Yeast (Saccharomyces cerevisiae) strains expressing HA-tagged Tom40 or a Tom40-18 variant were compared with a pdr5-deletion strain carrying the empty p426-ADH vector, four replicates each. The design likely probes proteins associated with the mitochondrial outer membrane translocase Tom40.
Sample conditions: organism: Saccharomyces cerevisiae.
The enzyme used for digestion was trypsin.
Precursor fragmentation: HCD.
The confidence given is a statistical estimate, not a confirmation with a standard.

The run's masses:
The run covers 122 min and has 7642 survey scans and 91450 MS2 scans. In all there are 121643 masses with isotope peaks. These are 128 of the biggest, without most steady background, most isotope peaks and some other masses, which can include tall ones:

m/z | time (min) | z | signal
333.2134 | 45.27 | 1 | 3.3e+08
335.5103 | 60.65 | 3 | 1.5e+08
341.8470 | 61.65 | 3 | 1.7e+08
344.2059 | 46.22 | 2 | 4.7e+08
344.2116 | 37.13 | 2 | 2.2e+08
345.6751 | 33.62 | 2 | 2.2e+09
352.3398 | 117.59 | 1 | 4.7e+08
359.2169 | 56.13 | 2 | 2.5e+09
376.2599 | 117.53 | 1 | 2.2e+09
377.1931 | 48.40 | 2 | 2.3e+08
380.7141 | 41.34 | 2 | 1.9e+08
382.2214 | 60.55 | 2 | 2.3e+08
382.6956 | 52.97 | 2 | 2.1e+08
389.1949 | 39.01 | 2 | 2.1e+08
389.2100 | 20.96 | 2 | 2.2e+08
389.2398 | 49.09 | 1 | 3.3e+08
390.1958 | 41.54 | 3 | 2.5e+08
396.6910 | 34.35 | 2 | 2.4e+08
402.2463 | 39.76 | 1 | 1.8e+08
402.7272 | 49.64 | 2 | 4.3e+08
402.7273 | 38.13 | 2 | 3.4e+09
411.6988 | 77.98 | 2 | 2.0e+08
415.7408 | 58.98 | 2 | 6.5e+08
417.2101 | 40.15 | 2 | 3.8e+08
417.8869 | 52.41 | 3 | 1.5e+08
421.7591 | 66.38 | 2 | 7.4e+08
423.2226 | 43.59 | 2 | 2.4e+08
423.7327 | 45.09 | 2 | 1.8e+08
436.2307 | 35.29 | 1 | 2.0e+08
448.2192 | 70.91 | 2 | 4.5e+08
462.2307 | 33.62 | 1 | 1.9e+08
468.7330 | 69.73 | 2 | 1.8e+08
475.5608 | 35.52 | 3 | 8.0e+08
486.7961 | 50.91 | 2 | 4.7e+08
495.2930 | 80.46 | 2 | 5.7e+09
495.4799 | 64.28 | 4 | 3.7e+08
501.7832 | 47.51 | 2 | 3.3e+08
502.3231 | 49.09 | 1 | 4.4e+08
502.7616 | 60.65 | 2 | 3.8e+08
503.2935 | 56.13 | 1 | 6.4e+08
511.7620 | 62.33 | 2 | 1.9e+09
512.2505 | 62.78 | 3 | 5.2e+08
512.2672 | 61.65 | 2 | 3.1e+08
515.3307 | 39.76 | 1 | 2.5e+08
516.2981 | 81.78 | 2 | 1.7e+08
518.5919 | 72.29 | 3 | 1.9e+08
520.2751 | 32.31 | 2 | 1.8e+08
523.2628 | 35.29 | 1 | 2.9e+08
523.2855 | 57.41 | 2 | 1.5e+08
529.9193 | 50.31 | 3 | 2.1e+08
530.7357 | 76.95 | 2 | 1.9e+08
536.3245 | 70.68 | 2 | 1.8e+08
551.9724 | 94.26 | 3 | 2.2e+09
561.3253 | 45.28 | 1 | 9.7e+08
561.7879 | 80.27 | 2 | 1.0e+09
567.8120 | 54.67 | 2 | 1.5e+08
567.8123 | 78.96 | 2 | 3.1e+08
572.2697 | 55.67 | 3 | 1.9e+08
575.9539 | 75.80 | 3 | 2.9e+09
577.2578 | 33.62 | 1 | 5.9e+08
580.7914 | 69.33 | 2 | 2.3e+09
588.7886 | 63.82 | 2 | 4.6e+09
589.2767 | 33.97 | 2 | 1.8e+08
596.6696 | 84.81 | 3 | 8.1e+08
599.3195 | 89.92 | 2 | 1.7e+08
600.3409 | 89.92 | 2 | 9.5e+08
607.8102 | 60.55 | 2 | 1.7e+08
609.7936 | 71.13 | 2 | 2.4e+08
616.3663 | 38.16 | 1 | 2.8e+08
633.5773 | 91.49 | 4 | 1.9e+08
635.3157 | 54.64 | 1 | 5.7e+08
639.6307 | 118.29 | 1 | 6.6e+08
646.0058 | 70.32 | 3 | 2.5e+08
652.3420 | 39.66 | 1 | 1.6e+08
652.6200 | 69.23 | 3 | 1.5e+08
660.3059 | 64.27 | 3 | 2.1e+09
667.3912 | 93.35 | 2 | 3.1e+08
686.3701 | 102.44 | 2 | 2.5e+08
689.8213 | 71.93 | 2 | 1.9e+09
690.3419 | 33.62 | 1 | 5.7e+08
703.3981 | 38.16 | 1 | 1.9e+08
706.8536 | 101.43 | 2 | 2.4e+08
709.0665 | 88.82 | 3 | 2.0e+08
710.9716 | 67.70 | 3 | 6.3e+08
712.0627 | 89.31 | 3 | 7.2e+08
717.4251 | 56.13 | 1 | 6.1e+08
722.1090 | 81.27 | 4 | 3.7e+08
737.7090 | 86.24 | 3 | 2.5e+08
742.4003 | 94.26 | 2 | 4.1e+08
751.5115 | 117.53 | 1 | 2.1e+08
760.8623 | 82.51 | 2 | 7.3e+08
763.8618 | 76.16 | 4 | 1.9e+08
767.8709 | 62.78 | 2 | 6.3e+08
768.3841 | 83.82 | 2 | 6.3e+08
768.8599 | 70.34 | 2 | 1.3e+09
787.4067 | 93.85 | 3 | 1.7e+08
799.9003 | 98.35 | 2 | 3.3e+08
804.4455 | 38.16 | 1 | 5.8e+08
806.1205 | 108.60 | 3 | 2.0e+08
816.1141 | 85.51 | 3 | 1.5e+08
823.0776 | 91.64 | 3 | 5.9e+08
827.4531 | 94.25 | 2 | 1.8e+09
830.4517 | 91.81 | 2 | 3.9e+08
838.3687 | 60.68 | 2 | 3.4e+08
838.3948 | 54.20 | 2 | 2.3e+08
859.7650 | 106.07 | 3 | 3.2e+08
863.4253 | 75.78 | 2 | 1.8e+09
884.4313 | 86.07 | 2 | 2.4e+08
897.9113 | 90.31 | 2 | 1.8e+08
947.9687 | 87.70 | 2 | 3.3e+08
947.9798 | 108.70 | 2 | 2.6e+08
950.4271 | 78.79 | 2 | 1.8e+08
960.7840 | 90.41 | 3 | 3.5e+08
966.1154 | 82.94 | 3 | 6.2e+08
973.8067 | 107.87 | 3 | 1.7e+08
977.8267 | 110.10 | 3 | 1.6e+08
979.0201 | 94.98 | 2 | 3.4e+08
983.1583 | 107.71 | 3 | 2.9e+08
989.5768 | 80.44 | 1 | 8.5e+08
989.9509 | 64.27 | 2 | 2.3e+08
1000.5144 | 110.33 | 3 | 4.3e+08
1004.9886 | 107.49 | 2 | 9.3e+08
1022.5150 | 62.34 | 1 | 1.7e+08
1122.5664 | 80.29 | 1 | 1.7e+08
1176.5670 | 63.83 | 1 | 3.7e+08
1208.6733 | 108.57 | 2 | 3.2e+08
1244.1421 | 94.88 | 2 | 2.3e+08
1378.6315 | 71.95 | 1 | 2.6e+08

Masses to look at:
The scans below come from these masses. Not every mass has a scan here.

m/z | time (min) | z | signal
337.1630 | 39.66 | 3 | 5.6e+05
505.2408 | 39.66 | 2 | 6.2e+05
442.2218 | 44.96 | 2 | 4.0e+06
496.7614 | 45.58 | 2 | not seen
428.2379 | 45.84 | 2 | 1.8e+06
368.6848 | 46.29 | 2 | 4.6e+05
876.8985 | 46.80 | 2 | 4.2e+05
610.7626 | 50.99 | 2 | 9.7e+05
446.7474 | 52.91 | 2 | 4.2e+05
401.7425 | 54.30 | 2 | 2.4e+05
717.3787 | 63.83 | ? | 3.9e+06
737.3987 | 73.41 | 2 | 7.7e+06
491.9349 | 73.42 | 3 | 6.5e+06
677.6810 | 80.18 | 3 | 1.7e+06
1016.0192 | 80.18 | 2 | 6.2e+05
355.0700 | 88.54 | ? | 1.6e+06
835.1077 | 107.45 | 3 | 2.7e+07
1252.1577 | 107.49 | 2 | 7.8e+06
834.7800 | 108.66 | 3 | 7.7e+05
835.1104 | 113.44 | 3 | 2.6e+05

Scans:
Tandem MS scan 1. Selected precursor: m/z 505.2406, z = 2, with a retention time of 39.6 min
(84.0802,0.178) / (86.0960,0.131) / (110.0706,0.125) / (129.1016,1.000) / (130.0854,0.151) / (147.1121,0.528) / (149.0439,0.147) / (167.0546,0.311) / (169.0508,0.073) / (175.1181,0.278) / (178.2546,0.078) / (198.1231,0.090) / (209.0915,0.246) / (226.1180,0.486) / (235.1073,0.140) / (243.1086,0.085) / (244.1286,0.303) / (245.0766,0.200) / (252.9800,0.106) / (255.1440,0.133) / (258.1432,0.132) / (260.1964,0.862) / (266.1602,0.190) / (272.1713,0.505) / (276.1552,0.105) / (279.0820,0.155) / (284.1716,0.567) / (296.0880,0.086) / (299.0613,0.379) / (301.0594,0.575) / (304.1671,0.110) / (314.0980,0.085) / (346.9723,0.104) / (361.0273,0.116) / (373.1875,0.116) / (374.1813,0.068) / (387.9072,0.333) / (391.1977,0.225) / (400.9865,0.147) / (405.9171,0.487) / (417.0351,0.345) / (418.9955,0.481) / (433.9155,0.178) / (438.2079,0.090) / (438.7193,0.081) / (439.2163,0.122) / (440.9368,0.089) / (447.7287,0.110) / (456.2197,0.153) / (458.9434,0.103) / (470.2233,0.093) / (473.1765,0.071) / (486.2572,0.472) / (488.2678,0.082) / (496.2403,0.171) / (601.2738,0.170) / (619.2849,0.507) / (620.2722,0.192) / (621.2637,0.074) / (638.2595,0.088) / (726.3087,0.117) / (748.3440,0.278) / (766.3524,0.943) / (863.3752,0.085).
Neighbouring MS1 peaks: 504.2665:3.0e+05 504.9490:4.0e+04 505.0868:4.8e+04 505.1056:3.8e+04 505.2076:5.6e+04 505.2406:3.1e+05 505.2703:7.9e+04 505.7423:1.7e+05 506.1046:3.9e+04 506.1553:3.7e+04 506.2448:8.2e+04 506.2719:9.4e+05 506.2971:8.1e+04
Peak identities:
ion	m/z
y1 +K	147.1121
y2 +H	284.1716
y4 +GD	456.2197
y5 +Y	619.2849
y6 +F	766.3524
y7²⁺ +K	447.7287
b2 +DK	244.1286
b3 +F	391.1977
b6 +YGD	726.3087
b7 +H	863.3752
y1-H2O	129.1016
y1-NH3	130.0854
y2-H2O	266.1602
y4-H2O	438.2079
y5-H2O	601.2738
y6-H2O	748.3440
y7-H2O²⁺	438.7193
y7-NH3²⁺	439.2163
b2-H2O	226.1180
b3-H2O	373.1875
prec-H2O²⁺	496.2403
int. YGDH	473.1765
K-NH3 immonium	84.0802
H immonium	110.0706
First choice: DKFYGDHK, probability 99%

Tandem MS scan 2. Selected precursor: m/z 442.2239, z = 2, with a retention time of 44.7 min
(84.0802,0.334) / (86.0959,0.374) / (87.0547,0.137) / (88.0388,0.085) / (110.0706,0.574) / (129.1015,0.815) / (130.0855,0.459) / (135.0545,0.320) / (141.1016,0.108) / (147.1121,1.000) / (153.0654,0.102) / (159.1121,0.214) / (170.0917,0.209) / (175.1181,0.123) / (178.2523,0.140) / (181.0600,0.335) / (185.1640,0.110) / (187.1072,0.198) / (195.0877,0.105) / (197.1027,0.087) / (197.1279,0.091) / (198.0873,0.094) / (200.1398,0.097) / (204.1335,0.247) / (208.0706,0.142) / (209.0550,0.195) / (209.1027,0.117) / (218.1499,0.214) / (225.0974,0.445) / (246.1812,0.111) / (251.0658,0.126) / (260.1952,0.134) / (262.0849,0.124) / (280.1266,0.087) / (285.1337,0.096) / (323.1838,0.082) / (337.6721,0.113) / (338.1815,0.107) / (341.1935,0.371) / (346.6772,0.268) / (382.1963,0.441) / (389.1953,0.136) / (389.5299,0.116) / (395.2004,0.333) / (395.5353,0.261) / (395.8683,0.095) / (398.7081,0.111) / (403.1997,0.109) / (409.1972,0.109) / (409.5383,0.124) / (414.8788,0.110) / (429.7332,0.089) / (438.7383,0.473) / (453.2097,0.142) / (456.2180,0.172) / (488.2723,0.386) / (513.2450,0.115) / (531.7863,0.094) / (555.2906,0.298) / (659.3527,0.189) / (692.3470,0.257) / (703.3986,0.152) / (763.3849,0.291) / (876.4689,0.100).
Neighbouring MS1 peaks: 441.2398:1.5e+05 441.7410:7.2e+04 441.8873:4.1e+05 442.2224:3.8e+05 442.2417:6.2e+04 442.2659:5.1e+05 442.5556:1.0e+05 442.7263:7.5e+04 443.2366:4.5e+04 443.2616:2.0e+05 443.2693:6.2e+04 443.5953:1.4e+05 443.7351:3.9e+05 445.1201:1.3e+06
Peak identities:
ion	m/z
y1 +K	147.1121
y5	659.3527
y6²⁺ +H	398.7081
b2 +SH	225.0974
b3 +L	338.1815
b4 +D	453.2097
y1-H2O	129.1015
y1-NH3	130.0855
a2	197.1027
int. HLDF	513.2450
K-NH3 immonium	84.0802
L/I immonium	86.0959
D immonium	88.0388
H immonium	110.0706
First choice: SHLDFHK, probability 98%

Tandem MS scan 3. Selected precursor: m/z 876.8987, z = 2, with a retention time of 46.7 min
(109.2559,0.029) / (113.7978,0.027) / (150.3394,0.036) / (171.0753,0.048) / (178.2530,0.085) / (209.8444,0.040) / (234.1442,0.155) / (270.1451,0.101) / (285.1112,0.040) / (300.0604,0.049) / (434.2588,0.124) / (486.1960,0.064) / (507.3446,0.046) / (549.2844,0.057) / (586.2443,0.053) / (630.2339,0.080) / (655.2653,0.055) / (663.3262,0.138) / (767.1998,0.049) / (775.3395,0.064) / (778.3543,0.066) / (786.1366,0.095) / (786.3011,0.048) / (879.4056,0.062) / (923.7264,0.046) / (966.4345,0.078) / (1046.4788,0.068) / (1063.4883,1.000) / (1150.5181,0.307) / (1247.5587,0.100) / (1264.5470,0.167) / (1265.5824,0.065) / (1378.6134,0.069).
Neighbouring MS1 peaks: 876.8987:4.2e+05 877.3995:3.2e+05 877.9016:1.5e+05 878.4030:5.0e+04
Peak identities:
ion	m/z
y2 +SK	234.1442
y4 +SI	434.2588
y5 +D	549.2844
y6 +N	663.3262
y7 +D	778.3543
y8 +T	879.4056
y9 +S	966.4345
y10 +P	1063.4883
y11 +S	1150.5181
y12 +N	1264.5470
y13 +N	1378.6134
y15-NH3²⁺	775.3395
b3-H2O	270.1451
b6-NH3	586.2443
int. PSTDND	630.2339
First choice: VSTSNNSPSTDNDSISK, probability 99%

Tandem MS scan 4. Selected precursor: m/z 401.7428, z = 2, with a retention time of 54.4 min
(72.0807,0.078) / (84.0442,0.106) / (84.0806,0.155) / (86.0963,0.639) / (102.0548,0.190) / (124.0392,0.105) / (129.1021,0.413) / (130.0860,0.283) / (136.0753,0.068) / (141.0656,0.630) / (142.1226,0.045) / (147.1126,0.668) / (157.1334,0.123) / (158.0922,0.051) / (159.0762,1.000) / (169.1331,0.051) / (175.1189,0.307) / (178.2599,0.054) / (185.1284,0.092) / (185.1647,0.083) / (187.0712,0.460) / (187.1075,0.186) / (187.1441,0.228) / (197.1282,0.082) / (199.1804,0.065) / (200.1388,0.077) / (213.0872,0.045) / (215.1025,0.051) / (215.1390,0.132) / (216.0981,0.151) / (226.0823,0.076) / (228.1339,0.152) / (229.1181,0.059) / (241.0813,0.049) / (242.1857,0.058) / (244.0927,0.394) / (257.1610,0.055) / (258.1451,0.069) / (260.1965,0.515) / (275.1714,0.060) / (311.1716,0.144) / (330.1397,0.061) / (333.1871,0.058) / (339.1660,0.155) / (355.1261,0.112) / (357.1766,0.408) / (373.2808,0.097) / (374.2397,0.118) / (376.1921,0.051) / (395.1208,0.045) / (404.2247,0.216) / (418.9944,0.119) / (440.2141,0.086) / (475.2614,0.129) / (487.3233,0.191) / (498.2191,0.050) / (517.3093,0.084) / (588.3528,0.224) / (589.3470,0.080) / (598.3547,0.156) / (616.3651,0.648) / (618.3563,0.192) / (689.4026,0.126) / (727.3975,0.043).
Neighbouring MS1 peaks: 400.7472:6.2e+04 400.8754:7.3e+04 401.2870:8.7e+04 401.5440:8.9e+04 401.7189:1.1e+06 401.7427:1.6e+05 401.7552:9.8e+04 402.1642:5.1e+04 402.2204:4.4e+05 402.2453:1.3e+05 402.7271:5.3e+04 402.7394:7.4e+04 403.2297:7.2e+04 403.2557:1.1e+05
Peak identities:
ion	m/z
y1 +R	175.1189
y3 +AS	333.1871
y4 +A	404.2247
y5 +L	517.3093
y6 +T	618.3563
b2 +LA	185.1284
y1-NH3	158.0922
a2	157.1334
L/I immonium	86.0963
First choice: LATLAASR, probability 99%

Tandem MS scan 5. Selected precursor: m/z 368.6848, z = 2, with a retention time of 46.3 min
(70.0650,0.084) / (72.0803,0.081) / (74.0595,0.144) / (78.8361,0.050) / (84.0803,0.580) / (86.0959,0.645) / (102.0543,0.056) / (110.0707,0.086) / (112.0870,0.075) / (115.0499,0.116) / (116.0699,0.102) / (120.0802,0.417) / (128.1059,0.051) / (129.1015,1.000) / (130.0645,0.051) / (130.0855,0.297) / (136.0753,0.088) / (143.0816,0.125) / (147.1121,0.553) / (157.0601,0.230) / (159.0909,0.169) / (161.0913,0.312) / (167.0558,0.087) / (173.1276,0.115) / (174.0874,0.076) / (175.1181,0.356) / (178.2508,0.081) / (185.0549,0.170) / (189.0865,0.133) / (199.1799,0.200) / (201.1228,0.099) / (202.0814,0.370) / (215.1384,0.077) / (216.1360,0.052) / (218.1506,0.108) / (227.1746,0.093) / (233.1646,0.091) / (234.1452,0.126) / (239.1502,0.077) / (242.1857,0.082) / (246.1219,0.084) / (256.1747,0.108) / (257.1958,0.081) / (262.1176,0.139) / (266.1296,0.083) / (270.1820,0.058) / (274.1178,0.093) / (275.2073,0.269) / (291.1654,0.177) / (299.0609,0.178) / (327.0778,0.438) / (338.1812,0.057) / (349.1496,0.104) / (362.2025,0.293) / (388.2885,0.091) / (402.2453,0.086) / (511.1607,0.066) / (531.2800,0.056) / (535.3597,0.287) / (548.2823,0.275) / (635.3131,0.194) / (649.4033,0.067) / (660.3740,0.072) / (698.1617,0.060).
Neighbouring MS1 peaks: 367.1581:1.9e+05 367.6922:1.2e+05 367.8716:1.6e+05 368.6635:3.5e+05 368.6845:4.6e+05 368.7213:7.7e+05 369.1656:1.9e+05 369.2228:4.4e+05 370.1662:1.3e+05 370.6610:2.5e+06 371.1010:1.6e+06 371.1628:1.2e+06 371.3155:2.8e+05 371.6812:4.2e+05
Peak identities:
ion	m/z
y1 +K	147.1121
y2 +S	234.1452
y3 +G	291.1654
y4 +A	362.2025
y5 +W	548.2823
y6 +S	635.3131
b2 +TS	189.0865
y1-H2O	129.1015
y1-NH3	130.0855
y2-H2O	216.1360
y5-NH3²⁺	266.1296
a1	74.0595
a2	161.0913
K-NH3 immonium	84.0803
W immonium	159.0909
First choice: TSWAGSK, probability 99%

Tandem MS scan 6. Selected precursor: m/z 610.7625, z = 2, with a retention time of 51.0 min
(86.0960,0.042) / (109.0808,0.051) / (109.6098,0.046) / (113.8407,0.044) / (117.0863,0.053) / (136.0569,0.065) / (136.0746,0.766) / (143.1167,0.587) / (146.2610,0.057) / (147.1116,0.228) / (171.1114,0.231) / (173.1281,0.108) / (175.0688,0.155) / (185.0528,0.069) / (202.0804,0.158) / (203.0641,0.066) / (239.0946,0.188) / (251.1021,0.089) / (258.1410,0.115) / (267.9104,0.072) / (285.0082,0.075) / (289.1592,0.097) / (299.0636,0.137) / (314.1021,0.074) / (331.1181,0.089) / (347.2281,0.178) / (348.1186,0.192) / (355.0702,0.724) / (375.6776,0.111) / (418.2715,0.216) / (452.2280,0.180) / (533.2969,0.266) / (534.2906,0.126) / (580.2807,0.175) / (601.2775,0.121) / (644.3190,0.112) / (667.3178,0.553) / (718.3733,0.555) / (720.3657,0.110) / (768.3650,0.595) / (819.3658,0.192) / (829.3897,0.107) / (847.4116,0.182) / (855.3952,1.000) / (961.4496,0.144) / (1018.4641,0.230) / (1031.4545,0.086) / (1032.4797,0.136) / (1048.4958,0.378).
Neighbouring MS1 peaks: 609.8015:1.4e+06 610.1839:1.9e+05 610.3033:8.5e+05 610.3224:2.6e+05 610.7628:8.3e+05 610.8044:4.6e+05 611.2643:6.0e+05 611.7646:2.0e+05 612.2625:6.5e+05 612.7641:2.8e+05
Peak identities:
ion	m/z
y2 +NR	289.1592
y3 +Y	452.2280
y4 +Q	580.2807
y5 +S	667.3178
y6 +T	768.3650
y7 +S	855.3952
y8 +Y	1018.4641
b2 +DS	203.0641
y6-H2O²⁺	375.6776
b2-H2O	185.0528
b3-H2O	348.1186
a2	175.0688
int. SY	251.1021
Y immonium	136.0746
First choice: DSYSTSQYNR, probability 99%

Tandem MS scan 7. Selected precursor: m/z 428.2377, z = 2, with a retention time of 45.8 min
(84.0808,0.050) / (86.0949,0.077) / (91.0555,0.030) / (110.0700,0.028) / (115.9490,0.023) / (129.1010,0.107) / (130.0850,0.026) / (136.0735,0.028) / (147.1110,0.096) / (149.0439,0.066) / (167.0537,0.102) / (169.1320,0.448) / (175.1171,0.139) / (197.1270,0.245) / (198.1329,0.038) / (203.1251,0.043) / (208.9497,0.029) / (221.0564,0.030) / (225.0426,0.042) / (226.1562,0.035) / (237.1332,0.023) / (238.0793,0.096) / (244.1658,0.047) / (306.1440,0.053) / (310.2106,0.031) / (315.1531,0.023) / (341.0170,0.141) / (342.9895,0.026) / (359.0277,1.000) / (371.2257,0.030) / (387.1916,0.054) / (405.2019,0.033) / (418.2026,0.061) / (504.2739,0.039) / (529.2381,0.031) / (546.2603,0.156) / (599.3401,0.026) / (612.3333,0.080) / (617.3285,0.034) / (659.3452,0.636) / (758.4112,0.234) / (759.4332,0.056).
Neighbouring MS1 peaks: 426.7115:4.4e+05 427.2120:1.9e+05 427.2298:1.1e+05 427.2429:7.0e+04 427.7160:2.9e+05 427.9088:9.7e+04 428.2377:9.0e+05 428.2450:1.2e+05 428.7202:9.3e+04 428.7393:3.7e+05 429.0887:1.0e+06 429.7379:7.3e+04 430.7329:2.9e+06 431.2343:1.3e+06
Peak identities:
ion	m/z
y1 +R	175.1171
y3 +QD	418.2026
y4 +Q	546.2603
y5 +L	659.3452
y6 +V	758.4112
b2 +PV	197.1270
b3 +L	310.2106
y4-NH3	529.2381
a2	169.1320
L/I immonium	86.0949
b2 iso1	198.1329
First choice: PVLQQDR, probability 98%

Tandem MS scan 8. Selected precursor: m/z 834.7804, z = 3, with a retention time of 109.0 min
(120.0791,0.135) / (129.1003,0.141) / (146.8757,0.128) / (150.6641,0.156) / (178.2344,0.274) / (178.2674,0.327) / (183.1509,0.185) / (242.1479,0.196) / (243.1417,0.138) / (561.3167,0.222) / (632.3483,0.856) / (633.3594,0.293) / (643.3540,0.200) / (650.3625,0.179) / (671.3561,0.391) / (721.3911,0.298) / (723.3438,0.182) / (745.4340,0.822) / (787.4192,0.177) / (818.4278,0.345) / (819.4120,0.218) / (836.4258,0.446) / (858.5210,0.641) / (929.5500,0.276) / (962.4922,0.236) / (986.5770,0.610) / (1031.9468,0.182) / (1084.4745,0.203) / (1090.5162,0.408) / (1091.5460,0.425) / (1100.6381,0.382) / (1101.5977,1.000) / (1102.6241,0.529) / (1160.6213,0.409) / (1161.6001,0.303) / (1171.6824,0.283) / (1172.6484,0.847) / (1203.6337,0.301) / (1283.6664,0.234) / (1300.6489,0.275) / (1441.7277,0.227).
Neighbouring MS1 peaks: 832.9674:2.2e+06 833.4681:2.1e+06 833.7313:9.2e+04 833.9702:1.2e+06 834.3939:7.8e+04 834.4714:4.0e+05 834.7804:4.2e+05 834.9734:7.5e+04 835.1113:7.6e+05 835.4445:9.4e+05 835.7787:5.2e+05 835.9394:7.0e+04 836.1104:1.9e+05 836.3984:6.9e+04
Peak identities:
ion	m/z
y4	561.3167
y5 +A	632.3483
y6 +I	745.4340
y7 +L	858.5210
y8 +A	929.5500
y9 +G	986.5770
y10 +N	1100.6381
y12²⁺ +QA	650.3625
b5	671.3561
b6 +F	818.4278
b8 +SG	962.4922
b9 +Q	1090.5162
b10 +L	1203.6337
b2-H2O²⁺	120.0791
a5	643.3540
int. QL	242.1479
First choice: KQDWIFSGQLQANGALIASLWR, probability 99%

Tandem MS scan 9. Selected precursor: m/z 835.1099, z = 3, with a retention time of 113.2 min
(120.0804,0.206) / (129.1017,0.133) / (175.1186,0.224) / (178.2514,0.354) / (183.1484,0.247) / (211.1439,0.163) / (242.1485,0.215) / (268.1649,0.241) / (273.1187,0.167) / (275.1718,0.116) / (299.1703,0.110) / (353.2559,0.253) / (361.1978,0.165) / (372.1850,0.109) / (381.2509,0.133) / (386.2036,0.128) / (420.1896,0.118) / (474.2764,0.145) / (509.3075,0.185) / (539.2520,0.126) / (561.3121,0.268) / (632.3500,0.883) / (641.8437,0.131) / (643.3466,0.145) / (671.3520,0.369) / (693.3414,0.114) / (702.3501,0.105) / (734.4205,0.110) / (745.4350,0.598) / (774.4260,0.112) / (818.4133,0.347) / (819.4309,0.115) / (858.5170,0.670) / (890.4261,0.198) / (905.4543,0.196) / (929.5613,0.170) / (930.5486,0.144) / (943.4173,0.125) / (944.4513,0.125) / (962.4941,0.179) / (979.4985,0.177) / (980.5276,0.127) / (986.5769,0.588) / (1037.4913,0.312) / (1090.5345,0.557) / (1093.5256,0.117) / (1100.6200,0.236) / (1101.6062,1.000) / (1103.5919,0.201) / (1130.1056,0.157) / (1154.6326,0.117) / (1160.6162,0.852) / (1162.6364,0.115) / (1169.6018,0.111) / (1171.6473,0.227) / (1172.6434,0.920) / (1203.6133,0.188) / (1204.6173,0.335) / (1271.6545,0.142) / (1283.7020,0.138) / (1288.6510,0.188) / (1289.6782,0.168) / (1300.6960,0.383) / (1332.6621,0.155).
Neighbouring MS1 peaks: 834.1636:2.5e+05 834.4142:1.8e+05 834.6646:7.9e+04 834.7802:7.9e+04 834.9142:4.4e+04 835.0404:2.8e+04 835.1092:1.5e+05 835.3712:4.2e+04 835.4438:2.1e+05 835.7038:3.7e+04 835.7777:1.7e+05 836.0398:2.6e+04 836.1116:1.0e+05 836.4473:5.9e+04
Compared with scan 8, this peptide measures about 0.99 Da heavier. The peaks in common include scan 8's b9, b10, y4, y5, y6, y7, y8 and y9. Shifted by that mass: that scan's y10 to 1101.6062.
Peak identities:
ion	m/z
y1 +R	175.1186
y2 +W	361.1978
y3 +L	474.2764
y4 +S	561.3121
y5 +A	632.3500
y6 +I	745.4350
y7 +L	858.5170
y8 +A	929.5613
y9 +G	986.5769
y10 +N[Deamidated]	1101.6062
y11 +A	1172.6434
y12 +Q	1300.6960
b3 +KQD	372.1850
b5 +WI	671.3520
b6 +F	818.4133
b7 +S	905.4543
b9 +GQ	1090.5345
b10 +L	1203.6133
y11-H2O	1154.6326
y12-H2O²⁺	641.8437
b2-H2O²⁺	120.0804
b8-H2O	944.4513
b12-NH3²⁺	693.3414
int. QL	242.1485
int. SGQ	273.1187
int. GQL	299.1703
int. SGQL	386.2036
int. FSGQ	420.1896
First choice: KQDWIFSGQLQAN[Deamidated]GALIASLWR, probability 75% / KQDWIFSGQLQ[Deamidated]ANGALIASLWR, probability 20%

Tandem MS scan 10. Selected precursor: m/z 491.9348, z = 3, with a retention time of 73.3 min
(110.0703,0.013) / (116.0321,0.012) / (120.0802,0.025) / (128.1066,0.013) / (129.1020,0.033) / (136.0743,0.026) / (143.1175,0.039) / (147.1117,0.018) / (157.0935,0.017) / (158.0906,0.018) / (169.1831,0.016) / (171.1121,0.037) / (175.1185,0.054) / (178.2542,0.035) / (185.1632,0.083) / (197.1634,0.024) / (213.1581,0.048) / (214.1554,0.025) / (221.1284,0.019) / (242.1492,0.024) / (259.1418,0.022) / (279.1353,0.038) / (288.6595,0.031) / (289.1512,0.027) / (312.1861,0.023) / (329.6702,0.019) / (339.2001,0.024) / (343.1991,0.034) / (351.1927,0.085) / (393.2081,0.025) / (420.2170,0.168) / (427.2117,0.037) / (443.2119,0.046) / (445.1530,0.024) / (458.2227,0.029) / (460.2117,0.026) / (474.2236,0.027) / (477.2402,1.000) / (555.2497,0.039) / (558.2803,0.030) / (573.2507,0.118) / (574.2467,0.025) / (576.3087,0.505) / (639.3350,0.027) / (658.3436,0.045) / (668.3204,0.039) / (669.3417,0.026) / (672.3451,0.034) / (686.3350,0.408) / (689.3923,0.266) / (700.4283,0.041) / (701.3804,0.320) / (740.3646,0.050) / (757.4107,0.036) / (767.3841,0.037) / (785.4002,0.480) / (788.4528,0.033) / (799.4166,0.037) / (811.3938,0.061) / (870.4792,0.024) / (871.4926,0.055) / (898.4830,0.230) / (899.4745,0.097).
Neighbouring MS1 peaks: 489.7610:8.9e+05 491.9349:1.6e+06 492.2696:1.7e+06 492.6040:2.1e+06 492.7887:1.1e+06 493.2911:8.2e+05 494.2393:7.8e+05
Peak identities:
ion	m/z
y1 +R	175.1185
y4 +GST	420.2170
y5 +G	477.2402
y6 +V	576.3087
y6²⁺	288.6595
y7 +L	689.3923
y8 +V	788.4528
b3 +KDV	343.1991
b4 +D	458.2227
b5 +D	573.2507
b6 +I	686.3350
b7 +V	785.4002
b7²⁺	393.2081
b8 +L	898.4830
y1-NH3	158.0906
y2-NH3	259.1418
y5-NH3	460.2117
b6-H2O	668.3204
b7-H2O	767.3841
a6	658.3436
a7	757.4107
int. IV-CO	185.1632
int. IV	213.1581
int. VDDI	443.2119
int. DVDD	445.1530
First choice: KDVDDIVLVGGSTR, probability 99%

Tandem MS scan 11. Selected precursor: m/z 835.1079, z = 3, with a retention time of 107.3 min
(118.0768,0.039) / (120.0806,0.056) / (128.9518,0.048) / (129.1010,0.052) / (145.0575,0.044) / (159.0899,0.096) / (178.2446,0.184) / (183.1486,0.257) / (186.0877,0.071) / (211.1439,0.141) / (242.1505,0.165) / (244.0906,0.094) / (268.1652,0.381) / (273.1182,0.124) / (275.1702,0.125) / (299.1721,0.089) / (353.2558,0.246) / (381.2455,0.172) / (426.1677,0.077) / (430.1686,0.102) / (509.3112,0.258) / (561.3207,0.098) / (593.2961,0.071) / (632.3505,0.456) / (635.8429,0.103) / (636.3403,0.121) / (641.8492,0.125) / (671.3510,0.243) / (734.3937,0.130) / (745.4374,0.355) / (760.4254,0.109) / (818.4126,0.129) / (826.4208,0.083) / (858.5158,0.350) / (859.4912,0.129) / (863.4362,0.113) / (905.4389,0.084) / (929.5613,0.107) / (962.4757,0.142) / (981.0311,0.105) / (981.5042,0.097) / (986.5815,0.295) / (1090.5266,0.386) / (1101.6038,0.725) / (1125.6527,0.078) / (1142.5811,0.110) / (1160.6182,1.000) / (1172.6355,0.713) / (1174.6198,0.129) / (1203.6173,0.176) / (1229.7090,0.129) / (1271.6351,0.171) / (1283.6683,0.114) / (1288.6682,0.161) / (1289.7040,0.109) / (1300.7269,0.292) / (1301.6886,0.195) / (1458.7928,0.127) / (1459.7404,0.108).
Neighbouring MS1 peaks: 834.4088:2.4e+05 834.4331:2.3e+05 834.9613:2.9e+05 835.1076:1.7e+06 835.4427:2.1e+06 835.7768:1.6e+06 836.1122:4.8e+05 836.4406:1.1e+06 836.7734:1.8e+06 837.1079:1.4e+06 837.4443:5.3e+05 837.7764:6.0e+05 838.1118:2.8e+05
Peak identities:
ion	m/z
y4	561.3207
y5 +A	632.3505
y6 +I	745.4374
y7 +L	858.5158
y8 +A	929.5613
y9 +G	986.5815
y10 +N[Deamidated]	1101.6038
y11 +A	1172.6355
b5	671.3510
b6 +F	818.4126
b7 +S	905.4389
b8 +G	962.4757
b9 +Q	1090.5266
b10 +L	1203.6173
y12-NH3	1283.6683
y12-H2O²⁺	641.8492
b2-H2O²⁺	120.0806
b10-H2O²⁺	593.2961
int. GQ	186.0877
int. QL	242.1505
int. QD	244.0906
int. SGQ	273.1182
int. GQL	299.1721
int. QDW	430.1686
W immonium	159.0899
First choice: KQDWIFSGQLQAN[Deamidated]GALIASLWR, probability 40%

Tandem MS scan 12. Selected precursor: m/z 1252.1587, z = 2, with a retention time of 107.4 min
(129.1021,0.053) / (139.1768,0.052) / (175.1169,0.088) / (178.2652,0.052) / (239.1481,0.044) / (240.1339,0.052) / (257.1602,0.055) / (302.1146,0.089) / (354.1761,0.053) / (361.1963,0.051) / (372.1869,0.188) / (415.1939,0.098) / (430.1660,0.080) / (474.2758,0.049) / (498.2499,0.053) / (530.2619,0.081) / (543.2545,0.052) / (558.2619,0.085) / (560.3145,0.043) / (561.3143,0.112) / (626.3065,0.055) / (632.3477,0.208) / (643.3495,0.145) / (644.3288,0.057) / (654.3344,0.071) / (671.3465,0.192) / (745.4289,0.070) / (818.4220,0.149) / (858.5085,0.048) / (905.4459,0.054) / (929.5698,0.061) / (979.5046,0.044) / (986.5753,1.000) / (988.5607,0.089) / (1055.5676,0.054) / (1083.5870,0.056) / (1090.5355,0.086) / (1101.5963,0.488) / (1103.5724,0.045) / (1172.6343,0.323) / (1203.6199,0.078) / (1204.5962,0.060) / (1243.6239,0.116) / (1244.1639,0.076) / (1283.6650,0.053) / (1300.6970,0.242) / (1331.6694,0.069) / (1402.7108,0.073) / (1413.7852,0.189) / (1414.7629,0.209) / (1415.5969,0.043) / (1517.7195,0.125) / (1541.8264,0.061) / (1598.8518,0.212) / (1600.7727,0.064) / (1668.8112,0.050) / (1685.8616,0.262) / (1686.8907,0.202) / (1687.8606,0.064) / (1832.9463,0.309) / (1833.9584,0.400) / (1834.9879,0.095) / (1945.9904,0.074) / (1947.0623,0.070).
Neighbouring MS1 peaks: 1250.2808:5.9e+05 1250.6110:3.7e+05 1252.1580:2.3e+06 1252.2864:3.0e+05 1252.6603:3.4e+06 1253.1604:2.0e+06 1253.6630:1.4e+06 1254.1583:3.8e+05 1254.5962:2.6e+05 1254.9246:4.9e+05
Against scan 8, this peptide measures about 0.98 Da heavier. Recurring here: scan 8's b9, b10, y4, y5, y6, y7, y8 and y9.
Peak identities:
ion	m/z
y1 +R	175.1169
y2 +W	361.1963
y3 +L	474.2758
y4 +S	561.3143
y5 +A	632.3477
y6 +I	745.4289
y7 +L	858.5085
y8 +A	929.5698
y9 +G	986.5753
y10 +N[Deamidated]	1101.5963
y11 +A	1172.6343
y12 +Q	1300.6970
y13 +L	1413.7852
y14 +Q	1541.8264
y15 +G	1598.8518
y16 +S	1685.8616
y17 +F	1832.9463
b2 +KQ	257.1602
b3 +D	372.1869
b4 +W	558.2619
b5 +I	671.3465
b6 +F	818.4220
b7 +S	905.4459
b9 +GQ	1090.5355
b10 +L	1203.6199
b11 +Q	1331.6694
b12 +A	1402.7108
b13 +N[Deamidated]	1517.7195
y10-H2O	1083.5870
y12-NH3	1283.6650
b2-H2O	239.1481
b2-NH3	240.1339
b3-H2O	354.1761
b5-NH3	654.3344
a5	643.3495
prec-NH3²⁺	1243.6239
int. DWI	415.1939
int. QDW	430.1660
int. QDWI	543.2545
y17 iso1	1833.9584
First choice: KQDWIFSGQLQAN[Deamidated]GALIASLWR, probability 99%

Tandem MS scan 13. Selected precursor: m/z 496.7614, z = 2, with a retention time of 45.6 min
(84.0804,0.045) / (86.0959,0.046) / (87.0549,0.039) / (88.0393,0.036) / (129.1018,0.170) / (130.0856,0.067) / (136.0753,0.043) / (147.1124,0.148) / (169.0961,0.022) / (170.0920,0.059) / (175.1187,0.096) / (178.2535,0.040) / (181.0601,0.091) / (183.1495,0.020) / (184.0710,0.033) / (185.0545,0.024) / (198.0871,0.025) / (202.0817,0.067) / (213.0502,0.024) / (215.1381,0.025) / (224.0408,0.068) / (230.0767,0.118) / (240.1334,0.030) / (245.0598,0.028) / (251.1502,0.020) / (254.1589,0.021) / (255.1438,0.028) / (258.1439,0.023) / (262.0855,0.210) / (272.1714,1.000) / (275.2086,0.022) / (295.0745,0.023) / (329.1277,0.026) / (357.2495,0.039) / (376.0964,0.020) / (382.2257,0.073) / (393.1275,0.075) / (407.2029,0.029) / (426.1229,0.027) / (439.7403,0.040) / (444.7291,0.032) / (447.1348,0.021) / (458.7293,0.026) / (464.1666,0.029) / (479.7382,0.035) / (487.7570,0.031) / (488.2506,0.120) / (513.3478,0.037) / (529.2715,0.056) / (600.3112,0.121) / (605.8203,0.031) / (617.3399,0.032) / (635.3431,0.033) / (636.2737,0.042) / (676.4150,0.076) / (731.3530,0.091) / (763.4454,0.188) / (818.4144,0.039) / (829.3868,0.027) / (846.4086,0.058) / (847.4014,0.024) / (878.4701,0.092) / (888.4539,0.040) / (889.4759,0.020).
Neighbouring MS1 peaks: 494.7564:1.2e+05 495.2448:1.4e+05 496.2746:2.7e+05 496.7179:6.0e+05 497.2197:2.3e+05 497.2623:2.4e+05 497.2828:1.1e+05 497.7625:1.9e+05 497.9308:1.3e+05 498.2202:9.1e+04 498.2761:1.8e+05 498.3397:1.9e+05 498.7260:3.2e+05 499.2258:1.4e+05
Peak identities:
ion	m/z
y1 +K	147.1124
y3 +PI	357.2495
y4 +R	513.3478
y5 +Y	676.4150
y6 +S	763.4454
y6²⁺	382.2257
y7 +D	878.4701
y7²⁺	439.7403
b2 +ND	230.0767
b5 +SYR	636.2737
b7 +PI	846.4086
y1-H2O	129.1018
y1-NH3	130.0856
b2-NH3	213.0502
b7-NH3	829.3868
a1	87.0549
a2	202.0817
a7	818.4144
prec-H2O²⁺	487.7570
prec-NH3²⁺	488.2506
int. SYR	407.2029
K-NH3 immonium	84.0804
L/I immonium	86.0959
D immonium	88.0393
Y immonium	136.0753
First choice: NDSYRPIK, probability 99%

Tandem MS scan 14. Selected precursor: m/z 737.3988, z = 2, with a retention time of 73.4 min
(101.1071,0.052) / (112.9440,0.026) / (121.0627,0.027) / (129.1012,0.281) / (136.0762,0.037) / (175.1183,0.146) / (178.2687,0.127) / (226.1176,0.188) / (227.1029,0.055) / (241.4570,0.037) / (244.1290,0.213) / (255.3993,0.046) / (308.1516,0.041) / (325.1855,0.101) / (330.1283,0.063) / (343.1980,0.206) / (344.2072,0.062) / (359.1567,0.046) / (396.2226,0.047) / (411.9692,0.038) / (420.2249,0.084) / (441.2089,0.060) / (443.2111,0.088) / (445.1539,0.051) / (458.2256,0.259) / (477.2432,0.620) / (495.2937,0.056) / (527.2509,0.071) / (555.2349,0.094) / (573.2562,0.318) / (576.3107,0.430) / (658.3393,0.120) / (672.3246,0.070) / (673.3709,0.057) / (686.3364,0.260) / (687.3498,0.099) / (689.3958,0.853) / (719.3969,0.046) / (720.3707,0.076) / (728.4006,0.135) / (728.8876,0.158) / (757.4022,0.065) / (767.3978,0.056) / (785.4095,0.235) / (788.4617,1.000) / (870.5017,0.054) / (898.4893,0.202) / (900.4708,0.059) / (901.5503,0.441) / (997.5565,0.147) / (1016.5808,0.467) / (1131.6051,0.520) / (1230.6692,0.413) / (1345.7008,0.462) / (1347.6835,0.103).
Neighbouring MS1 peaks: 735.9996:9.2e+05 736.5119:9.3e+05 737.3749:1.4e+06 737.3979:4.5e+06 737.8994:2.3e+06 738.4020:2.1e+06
The same neutral mass as scan 10, at another charge and at about the same time. Shared peaks include scan 10's b7, b8, y1, y4, y5, y6, y7 and y8.
Peak identities:
ion	m/z
y1 +R	175.1183
y4 +GST	420.2249
y5 +G	477.2432
y6 +V	576.3107
y7 +L	689.3958
y8 +V	788.4617
y9 +I	901.5503
y10 +D	1016.5808
y11 +D	1131.6051
y12 +V	1230.6692
y13 +D	1345.7008
b2 +KD	244.1290
b3 +V	343.1980
b4 +D	458.2256
b5 +D	573.2562
b6 +I	686.3364
b7 +V	785.4095
b8 +L	898.4893
b9 +V	997.5565
b2-H2O	226.1176
b2-NH3	227.1029
b3-H2O	325.1855
b5-H2O	555.2349
b7-H2O	767.3978
a1	101.1071
a6	658.3393
prec-H2O²⁺	728.4006
prec-NH3²⁺	728.8876
int. DVD	330.1283
int. VDDI	443.2111
int. DVDD	445.1539
First choice: KDVDDIVLVGGSTR, probability 99%

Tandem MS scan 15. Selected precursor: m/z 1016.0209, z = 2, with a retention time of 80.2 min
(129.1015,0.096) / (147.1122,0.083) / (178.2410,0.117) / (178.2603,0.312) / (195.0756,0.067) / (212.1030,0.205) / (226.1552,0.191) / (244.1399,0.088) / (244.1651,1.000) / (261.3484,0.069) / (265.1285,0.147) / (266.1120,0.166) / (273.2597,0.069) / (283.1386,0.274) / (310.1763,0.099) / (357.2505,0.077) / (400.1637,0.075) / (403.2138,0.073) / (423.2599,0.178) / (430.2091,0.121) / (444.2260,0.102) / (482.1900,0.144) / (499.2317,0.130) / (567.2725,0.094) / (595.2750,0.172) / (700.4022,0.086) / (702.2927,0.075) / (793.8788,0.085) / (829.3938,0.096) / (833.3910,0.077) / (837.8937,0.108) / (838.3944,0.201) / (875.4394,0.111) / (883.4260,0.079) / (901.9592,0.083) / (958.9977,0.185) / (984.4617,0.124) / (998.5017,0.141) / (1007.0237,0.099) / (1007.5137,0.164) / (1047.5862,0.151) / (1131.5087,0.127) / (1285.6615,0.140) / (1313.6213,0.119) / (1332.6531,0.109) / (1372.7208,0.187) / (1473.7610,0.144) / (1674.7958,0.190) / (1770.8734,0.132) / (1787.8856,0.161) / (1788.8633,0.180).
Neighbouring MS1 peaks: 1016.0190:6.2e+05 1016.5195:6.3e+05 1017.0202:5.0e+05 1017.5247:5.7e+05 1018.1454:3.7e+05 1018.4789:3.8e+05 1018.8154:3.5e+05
Peak identities:
ion	m/z
y1 +K	147.1122
y2 +P	244.1651
y3 +L	357.2505
y7	700.4022
y10 +FSI	1047.5862
y13 +SHT	1372.7208
y14 +T	1473.7610
y18²⁺	958.9977
b2 +NP	212.1030
b3 +A	283.1386
b4 +F	430.2091
b9	984.4617
b10 +F	1131.5087
b16	1674.7958
b16²⁺	837.8937
b17 +L	1787.8856
y1-H2O	129.1015
y2-H2O	226.1552
y17-NH3²⁺	901.9592
b2-NH3	195.0756
b3-H2O	265.1285
b3-NH3	266.1120
b12-H2O	1313.6213
b15-NH3²⁺	793.8788
b16-NH3²⁺	829.3938
b17-NH3	1770.8734
prec-H2O²⁺	1007.0237
prec-NH3²⁺	1007.5137
int. PAFQ	444.2260
b16²⁺ iso1	838.3944
First choice: NPAFQTSHTFSIGSQALPK, probability 99%

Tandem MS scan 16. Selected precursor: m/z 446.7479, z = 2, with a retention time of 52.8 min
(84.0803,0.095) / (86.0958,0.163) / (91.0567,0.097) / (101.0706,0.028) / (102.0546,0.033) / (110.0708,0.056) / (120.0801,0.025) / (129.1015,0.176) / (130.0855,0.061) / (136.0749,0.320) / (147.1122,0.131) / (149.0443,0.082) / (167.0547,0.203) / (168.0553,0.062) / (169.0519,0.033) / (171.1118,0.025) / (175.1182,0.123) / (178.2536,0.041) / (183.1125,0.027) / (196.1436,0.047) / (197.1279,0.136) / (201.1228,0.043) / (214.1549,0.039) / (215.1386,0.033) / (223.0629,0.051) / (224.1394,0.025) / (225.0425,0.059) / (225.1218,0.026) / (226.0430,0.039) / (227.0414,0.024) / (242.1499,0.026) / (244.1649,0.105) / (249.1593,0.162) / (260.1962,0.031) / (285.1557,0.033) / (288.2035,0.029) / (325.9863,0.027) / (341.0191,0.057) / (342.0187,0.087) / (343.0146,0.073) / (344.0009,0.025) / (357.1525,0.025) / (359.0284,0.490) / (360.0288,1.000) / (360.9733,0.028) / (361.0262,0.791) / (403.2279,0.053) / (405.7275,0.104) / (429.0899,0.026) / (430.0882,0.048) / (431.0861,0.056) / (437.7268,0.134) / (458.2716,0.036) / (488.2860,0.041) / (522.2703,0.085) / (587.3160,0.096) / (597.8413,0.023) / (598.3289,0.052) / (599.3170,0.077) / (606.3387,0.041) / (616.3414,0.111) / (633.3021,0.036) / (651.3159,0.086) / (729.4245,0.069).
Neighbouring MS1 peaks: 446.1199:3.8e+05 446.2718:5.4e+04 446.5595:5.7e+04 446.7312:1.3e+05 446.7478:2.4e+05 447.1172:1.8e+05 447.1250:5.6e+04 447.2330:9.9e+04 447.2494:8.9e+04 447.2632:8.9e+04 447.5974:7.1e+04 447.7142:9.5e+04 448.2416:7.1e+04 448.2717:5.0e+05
Peak identities:
ion	m/z
y1 +K	147.1122
y2 +I	260.1962
y4 +NN	488.2860
y5 +Q	616.3414
y6 +L	729.4245
b5	633.3021
y1-H2O	129.1015
y1-NH3	130.0855
y5-NH3	599.3170
a2	249.1593
K-NH3 immonium	84.0803
L/I immonium	86.0958
Q immonium	101.0706
Y immonium	136.0749
First choice: YLQNNIK, probability 98%

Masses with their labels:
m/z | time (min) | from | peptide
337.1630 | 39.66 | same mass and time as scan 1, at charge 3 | DKFYGDHK
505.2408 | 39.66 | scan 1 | DKFYGDHK
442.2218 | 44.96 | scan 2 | SHLDFHK
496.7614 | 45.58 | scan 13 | NDSYRPIK
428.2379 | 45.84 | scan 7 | PVLQQDR
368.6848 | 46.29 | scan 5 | TSWAGSK
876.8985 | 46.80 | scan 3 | VSTSNNSPSTDNDSISK
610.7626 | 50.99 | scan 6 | DSYSTSQYNR
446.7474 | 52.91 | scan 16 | YLQNNIK
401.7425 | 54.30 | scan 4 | LATLAASR
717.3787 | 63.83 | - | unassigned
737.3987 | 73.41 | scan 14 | KDVDDIVLVGGSTR
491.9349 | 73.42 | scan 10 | KDVDDIVLVGGSTR
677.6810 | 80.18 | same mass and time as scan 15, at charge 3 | NPAFQTSHTFSIGSQALPK
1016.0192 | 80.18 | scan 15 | NPAFQTSHTFSIGSQALPK
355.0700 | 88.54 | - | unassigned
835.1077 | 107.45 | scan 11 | KQDWIFSGQLQAN[Deamidated]GALIASLWR (only a guess)
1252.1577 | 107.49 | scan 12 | KQDWIFSGQLQAN[Deamidated]GALIASLWR
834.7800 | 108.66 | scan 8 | KQDWIFSGQLQANGALIASLWR
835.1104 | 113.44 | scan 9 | KQDWIFSGQLQAN[Deamidated]GALIASLWR (site uncertain)